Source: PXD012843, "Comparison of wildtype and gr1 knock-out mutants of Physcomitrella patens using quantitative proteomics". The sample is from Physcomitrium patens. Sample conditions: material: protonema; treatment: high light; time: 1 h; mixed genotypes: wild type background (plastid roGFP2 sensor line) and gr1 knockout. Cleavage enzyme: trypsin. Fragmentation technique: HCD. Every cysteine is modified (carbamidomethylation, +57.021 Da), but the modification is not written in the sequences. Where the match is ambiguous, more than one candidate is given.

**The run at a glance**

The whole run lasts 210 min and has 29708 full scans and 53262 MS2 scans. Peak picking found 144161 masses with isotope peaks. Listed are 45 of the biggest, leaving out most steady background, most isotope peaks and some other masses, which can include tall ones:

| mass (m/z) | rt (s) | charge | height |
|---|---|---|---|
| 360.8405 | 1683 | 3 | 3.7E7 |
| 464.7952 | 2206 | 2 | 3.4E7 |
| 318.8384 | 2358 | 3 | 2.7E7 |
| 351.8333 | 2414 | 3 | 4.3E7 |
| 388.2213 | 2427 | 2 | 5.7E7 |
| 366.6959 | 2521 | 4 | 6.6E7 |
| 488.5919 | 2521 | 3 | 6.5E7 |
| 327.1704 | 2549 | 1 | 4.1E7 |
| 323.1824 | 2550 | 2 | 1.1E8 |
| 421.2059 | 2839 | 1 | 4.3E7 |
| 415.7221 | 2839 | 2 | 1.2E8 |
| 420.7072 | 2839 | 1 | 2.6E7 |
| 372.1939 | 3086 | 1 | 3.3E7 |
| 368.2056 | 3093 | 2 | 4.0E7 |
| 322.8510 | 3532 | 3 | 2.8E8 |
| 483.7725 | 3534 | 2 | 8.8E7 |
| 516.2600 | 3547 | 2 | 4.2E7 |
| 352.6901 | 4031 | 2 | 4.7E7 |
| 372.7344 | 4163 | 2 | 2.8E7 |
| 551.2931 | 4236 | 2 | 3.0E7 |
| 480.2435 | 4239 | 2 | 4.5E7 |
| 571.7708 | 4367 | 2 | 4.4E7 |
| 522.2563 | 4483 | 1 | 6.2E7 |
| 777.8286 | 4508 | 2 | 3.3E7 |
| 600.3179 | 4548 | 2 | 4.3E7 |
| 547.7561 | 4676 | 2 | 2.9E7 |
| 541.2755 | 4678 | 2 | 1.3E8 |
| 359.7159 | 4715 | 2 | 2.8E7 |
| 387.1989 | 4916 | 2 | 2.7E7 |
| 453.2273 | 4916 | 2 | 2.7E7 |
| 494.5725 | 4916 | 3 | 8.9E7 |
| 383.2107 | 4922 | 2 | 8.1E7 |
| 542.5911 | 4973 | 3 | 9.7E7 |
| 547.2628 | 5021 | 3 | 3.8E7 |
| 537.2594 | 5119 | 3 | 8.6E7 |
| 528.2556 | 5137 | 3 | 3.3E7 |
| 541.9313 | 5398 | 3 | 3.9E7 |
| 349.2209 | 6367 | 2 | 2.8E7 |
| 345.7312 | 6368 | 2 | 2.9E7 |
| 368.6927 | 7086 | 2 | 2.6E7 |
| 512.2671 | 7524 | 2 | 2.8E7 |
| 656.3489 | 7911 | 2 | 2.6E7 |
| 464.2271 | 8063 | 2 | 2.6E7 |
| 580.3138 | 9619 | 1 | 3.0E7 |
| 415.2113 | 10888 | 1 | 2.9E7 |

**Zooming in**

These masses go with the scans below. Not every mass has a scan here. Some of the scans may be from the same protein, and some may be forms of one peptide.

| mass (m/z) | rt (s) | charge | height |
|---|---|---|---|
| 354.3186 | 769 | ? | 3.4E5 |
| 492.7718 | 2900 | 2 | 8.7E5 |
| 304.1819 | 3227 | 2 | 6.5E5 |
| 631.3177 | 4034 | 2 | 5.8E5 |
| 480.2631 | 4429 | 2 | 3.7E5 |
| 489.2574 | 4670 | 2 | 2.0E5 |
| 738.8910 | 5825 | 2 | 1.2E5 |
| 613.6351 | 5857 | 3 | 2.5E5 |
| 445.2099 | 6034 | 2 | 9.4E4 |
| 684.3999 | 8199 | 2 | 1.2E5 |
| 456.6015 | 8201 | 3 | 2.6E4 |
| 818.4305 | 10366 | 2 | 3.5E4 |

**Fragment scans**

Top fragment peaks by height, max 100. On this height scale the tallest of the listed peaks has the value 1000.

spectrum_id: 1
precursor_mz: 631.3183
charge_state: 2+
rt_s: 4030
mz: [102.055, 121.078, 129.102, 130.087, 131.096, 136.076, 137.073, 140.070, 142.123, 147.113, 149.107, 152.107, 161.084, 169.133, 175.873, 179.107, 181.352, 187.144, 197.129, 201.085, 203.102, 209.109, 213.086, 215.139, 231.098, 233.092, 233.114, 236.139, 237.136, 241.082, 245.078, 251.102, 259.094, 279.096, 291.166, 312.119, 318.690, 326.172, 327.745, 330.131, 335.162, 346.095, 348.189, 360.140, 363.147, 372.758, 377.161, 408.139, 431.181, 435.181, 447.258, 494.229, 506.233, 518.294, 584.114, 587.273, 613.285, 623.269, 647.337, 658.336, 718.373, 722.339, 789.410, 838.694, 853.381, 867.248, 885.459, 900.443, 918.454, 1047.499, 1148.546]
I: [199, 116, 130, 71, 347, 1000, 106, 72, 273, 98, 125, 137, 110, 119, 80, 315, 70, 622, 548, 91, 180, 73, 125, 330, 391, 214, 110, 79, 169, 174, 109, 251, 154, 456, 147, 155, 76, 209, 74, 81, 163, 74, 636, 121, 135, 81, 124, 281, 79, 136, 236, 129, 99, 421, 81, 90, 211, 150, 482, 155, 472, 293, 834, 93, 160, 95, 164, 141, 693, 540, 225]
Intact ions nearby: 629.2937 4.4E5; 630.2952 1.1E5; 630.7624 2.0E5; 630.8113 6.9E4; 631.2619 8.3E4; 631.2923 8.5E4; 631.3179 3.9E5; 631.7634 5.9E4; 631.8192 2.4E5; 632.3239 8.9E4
Possible sequences:
  LTEEAAEAVGGSK (confidence 0.99)
Assigned peaks: 102.055 [imm E]; 129.102 [y1-H2O]; 130.087 [y1-NH3]; 147.113 [y1]; 187.144 [a2]; 197.129 [b2-H2O]; 201.085 [EA internal]; 203.102 [TE-CO internal]; 213.086 [TE-H2O internal]; 215.139 [b2]; 231.098 [TE internal]; 241.082 [EE-H2O internal]; 259.094 [EE internal]; 291.166 [y3]; 312.119 [EEA-H2O internal]; 326.172 [b3-H2O]; 330.131 [EEA internal]; 348.189 [y4]; 360.140 [TEE internal]; 431.181 [TEEA internal]; 447.258 [y5]; 518.294 [y6]; 647.337 [y7]; 718.373 [y8]; 789.410 [y9]; 900.443 [y10-H2O]; 918.454 [y10]; 1047.499 [y11]; 1148.546 [y12]

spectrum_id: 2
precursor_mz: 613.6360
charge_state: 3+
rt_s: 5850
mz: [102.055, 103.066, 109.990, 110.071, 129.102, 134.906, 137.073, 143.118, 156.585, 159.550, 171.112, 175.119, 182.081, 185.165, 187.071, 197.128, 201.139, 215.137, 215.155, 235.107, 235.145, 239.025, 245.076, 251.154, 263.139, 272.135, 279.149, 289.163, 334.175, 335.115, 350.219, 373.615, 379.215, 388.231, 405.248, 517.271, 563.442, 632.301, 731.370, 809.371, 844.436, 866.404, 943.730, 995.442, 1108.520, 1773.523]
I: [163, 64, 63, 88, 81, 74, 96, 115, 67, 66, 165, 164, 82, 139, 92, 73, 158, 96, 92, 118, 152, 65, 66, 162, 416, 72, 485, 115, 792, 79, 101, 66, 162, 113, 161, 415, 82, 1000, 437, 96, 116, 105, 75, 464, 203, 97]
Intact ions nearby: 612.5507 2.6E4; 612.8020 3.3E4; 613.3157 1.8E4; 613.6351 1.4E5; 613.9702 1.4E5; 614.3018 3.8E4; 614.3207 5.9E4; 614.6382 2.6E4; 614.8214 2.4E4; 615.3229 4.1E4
Possible sequences:
  VLHENDTGELVDEVNR (confidence 0.99)
Assigned peaks: 102.055 [imm E]; 110.071 [imm H]; 175.119 [y1]; 185.165 [a2]; 187.071 [GE internal]; 245.076 [DE internal]; 272.135 [y2-NH3]; 289.163 [y2]; 350.219 [b3]; 388.231 [y3]; 517.271 [y4]; 632.301 [y5]; 731.370 [y6]; 809.371 [b7]; 866.404 [b8]; 995.442 [b9]; 1108.520 [b10]

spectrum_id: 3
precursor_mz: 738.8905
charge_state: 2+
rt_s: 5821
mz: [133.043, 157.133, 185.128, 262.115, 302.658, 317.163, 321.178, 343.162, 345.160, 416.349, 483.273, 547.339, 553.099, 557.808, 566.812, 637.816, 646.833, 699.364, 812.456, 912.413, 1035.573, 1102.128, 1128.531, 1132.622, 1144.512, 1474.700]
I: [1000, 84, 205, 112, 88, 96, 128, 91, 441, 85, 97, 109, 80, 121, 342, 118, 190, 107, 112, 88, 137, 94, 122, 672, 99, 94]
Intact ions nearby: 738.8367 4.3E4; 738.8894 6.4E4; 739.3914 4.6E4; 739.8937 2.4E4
Possible sequences:
  LACPGTSSGVIISSK (confidence 0.90)
Assigned peaks: 133.043 [imm C(cam)]; 157.133 [a2]; 185.128 [b2]; 317.163 [a3]; 321.178 [y3]; 343.162 [PGTS internal]; 345.160 [b3]; 547.339 [y5]; 557.808 [y12-H2O^2]; 566.812 [y12^2]; 637.816 [y13-H2O^2]; 646.833 [y13^2]; 912.413 [b10-H2O]; 1035.573 [y11]; 1132.622 [y12]

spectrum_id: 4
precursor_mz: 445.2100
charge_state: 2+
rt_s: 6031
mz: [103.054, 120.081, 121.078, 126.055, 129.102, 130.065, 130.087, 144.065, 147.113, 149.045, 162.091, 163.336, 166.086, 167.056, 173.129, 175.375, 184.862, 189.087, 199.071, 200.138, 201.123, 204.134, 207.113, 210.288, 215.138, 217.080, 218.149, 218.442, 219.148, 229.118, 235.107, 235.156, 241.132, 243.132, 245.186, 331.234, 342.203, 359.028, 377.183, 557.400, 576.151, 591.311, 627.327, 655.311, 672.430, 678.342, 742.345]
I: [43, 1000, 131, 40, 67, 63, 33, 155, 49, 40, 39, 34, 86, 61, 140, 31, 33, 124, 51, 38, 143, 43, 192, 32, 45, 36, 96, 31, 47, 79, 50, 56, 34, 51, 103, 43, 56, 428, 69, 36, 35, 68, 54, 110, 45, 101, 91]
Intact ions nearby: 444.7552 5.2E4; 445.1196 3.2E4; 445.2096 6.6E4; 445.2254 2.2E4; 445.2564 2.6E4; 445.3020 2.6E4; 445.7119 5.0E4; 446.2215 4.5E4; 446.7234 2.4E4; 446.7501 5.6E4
Possible sequences:
  FSFDM(ox)VK (confidence 0.40)
  none of these (confidence 0.60)
Assigned peaks: 120.081 [imm F]; 129.102 [y1-H2O]; 130.087 [y1-NH3]; 147.113 [y1]; 207.113 [a2]; 235.107 [b2]; 591.311 [y5-CH4SO]; 655.311 [y5]; 678.342 [y6-CH4SO]; 742.345 [y6]

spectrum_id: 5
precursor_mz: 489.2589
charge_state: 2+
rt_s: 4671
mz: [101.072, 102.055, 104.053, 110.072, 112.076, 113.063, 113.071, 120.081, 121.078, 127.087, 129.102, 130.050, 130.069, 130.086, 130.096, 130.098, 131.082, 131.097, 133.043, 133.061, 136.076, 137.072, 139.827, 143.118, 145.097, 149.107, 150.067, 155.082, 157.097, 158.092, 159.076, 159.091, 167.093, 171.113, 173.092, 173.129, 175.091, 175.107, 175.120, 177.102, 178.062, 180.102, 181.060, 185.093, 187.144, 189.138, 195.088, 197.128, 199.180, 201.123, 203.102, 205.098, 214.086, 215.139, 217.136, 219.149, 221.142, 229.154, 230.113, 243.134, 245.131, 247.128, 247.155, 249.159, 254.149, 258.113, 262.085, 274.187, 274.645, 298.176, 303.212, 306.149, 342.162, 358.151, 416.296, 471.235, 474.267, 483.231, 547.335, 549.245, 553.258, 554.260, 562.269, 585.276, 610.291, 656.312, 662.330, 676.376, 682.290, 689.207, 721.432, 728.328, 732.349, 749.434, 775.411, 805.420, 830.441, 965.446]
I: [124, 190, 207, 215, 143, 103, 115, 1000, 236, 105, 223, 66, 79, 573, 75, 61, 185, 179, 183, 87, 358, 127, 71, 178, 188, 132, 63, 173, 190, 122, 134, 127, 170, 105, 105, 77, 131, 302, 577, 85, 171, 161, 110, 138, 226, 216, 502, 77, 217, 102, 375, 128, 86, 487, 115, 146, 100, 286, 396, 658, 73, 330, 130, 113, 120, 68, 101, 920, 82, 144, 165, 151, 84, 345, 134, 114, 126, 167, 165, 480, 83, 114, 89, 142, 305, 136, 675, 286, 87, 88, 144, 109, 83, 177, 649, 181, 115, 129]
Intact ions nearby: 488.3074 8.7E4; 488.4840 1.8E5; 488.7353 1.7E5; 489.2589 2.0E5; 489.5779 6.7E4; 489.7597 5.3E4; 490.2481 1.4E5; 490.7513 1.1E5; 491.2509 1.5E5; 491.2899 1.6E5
Possible sequences:
  TTIICDVR (confidence 0.99)
Assigned peaks: 133.043 [imm C(cam)]; 158.092 [y1-NH3]; 175.107 [a2]; 175.120 [y1]; 185.093 [b2-H2O]; 203.102 [b2]; 274.187 [y2]; 298.176 [b3-H2O]; 549.245 [y4]; 662.330 [y5]; 775.411 [y6]
Likely co-fragmented peptide: GHYLNATAGTCEEMIKR (4+), giving 195.088 [b2]; 303.212 [y2]; 358.151 [b3]; 416.296 [y3]; 471.235 [b4]; 547.335 [y4]; 585.276 [b5]; 656.312 [b6]; 676.376 [y5]; 805.420 [y6]

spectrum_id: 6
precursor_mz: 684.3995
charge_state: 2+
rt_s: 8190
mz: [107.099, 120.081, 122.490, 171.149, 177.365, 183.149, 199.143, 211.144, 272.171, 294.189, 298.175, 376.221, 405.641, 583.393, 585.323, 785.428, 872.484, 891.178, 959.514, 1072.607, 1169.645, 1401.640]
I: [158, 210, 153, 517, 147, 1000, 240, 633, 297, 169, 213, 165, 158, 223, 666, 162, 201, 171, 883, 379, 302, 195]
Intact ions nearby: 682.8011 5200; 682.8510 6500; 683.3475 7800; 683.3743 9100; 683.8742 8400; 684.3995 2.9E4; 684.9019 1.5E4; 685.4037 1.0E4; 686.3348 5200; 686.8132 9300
Possible sequences:
  VVPLSSSDLVVPR (confidence 0.99)
Assigned peaks: 171.149 [a2]; 183.149 [PL-CO internal]; 199.143 [b2]; 211.144 [PL internal]; 272.171 [y2]; 298.175 [PLS internal]; 583.393 [y5]; 585.323 [y11^2]; 872.484 [y8]; 959.514 [y9]; 1072.607 [y10]; 1169.645 [y11]

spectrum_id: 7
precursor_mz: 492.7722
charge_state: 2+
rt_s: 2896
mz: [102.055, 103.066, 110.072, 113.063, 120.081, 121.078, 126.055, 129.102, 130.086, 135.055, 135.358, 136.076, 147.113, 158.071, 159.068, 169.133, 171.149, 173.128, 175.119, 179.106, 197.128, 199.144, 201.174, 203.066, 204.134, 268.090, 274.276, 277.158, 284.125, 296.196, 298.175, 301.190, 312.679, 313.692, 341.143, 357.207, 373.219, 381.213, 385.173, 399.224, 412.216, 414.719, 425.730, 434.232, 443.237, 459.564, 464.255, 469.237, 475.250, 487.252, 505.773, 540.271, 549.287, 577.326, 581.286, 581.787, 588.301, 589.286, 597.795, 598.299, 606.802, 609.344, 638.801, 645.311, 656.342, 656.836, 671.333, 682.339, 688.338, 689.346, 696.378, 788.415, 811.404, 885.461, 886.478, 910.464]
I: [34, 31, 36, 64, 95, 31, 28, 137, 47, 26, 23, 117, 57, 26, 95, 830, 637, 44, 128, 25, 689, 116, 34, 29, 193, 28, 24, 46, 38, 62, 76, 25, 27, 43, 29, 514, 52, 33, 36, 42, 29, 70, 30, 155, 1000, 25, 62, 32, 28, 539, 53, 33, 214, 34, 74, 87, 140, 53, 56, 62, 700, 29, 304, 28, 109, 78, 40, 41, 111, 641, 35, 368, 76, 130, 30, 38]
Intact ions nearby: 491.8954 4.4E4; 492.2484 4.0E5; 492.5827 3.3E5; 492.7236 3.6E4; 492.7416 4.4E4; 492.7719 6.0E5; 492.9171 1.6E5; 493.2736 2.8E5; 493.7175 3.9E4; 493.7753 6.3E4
Possible sequences:
  VPVTTPGEGK (confidence 0.99)
Assigned peaks: 102.055 [imm E]; 129.102 [y1-H2O]; 130.086 [y1-NH3]; 147.113 [y1]; 169.133 [a2]; 197.128 [b2]; 204.134 [y2]; 284.125 [PGE internal]; 296.196 [b3]; 298.175 [PVT internal]; 341.143 [PGEG internal]; 385.173 [TPGE internal]; 399.224 [PVTT internal]; 434.232 [y9-H2O^2]; 443.237 [y9^2]; 469.237 [y5-H2O]; 487.252 [y5]; 588.301 [y6]; 671.333 [y7-H2O]; 689.346 [y7]; 788.415 [y8]; 885.461 [y9]

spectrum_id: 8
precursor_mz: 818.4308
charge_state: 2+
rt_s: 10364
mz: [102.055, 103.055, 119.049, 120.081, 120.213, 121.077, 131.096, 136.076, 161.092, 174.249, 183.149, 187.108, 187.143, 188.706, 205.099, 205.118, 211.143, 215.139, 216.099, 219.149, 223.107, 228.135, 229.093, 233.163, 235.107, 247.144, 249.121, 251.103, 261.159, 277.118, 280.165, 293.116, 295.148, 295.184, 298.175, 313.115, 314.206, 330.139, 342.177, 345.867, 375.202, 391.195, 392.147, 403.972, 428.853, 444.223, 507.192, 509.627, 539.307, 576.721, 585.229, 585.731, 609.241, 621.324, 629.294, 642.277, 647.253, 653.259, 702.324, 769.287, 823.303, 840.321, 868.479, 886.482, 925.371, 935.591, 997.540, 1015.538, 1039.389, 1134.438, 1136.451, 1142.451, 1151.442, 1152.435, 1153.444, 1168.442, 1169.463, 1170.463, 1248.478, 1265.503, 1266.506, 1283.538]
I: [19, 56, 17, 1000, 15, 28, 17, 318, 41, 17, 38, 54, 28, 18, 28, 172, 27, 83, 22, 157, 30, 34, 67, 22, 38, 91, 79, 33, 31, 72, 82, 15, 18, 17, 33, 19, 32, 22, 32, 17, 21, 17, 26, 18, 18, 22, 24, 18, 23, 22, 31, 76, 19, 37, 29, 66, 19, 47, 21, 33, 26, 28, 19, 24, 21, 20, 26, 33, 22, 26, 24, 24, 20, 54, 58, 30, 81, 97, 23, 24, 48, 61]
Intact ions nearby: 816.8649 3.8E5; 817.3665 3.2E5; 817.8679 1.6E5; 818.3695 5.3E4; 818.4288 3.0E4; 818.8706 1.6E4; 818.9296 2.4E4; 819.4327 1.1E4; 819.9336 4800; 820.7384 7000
Possible sequences:
  TLVTQLTEEPLSYAA (confidence 0.50)
  none of these (confidence 0.50)
Assigned peaks: 102.055 [imm E]; 136.076 [imm Y]; 161.092 [y2]; 187.143 [a2]; 215.139 [b2]; 314.206 [b3]; 621.324 [y6]; 868.479 [b8-H2O]; 886.482 [b8]; 1015.538 [b9]

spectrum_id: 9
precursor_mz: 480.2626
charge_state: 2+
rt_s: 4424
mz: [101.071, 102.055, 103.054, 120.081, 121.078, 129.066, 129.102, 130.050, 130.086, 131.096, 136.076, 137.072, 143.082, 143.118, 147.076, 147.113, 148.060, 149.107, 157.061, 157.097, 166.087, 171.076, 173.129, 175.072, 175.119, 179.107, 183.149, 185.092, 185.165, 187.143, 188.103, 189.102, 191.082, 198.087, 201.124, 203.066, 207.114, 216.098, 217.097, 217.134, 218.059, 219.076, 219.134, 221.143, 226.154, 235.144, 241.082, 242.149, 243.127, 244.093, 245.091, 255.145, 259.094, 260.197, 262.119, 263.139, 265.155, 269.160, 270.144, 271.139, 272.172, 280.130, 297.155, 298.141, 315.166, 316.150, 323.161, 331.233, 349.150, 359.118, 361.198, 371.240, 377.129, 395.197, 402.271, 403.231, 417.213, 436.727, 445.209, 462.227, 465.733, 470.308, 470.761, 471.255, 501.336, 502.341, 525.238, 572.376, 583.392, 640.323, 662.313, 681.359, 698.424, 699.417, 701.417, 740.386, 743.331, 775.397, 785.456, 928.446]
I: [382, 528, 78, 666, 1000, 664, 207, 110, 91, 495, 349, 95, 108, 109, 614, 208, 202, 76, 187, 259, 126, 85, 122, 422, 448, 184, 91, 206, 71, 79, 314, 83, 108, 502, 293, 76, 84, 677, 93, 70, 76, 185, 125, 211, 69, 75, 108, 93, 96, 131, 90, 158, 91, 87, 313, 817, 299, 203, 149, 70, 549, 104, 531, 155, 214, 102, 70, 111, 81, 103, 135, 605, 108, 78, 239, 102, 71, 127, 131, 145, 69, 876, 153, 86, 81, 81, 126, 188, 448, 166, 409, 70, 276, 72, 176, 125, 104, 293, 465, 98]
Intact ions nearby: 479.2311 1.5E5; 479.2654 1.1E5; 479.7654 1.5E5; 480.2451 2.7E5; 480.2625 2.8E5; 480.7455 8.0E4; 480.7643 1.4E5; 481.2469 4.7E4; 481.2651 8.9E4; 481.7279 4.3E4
Possible sequences:
  SSSDLVVPR (confidence 0.99)
Assigned peaks: 147.076 [a2]; 157.061 [b2-H2O]; 175.072 [b2]; 175.119 [y1]; 244.093 [b3-H2O]; 255.145 [y2-NH3]; 272.172 [y2]; 298.141 [SDL-H2O internal]; 316.150 [SDL internal]; 359.118 [b4-H2O]; 371.240 [y3]; 377.129 [b4]; 470.308 [y4]; 471.255 [precursor-H2O^2]; 583.392 [y5]; 698.424 [y6]; 785.456 [y7]

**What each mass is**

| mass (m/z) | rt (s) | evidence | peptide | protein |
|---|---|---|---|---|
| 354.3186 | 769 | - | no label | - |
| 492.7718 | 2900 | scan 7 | VPVTTPGEGK | L-gulonolactone oxidase (A0A2K1KXQ7) |
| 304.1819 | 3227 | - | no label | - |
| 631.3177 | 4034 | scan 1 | LTEEAAEAVGGSK | L-gulonolactone oxidase (A0A2K1KXQ7) |
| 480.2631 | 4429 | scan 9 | SSSDLVVPR | a variant or close relative of BAHD family acyltransferase, clade V (A0A2K1IM24) |
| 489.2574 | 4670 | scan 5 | TTIICDVR | BAHD family acyltransferase, clade V (A0A2K1IM24) |
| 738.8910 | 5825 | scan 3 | LACPGTSSGVIISSK | L-gulonolactone oxidase (A0A2K1KXQ7) |
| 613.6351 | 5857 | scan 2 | VLHENDTGELVDEVNR | L-gulonolactone oxidase (A0A2K1KXQ7) |
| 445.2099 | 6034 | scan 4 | FSFDM(ox)VK (only a guess) | BAHD family acyltransferase, clade V (A0A2K1IM24), if the peptide is right |
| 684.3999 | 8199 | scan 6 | VVPLSSSDLVVPR | a variant or close relative of BAHD family acyltransferase, clade V (A0A2K1IM24) |
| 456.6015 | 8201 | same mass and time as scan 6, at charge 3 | VVPLSSSDLVVPR | a variant or close relative of BAHD family acyltransferase, clade V (A0A2K1IM24) |
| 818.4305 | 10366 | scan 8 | TLVTQLTEEPLSYAA (uncertain) | BAHD family acyltransferase, clade V (A0A2K1IM24), if the peptide is right |

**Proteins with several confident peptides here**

- Scans 1, 2, 3 and 7: 4 peptides of L-gulonolactone oxidase (LOC112280369, A0A2K1KXQ7). These scans cover residues 108-122, 254-269, 296-305 and 324-336 of its 622 residues.
- Scans 5, 6 and 9: 3 peptides of BAHD family acyltransferase, clade V (LOC112275054, A0A2K1IM24) or of its close relatives. Scans 4 and 8 may belong here too.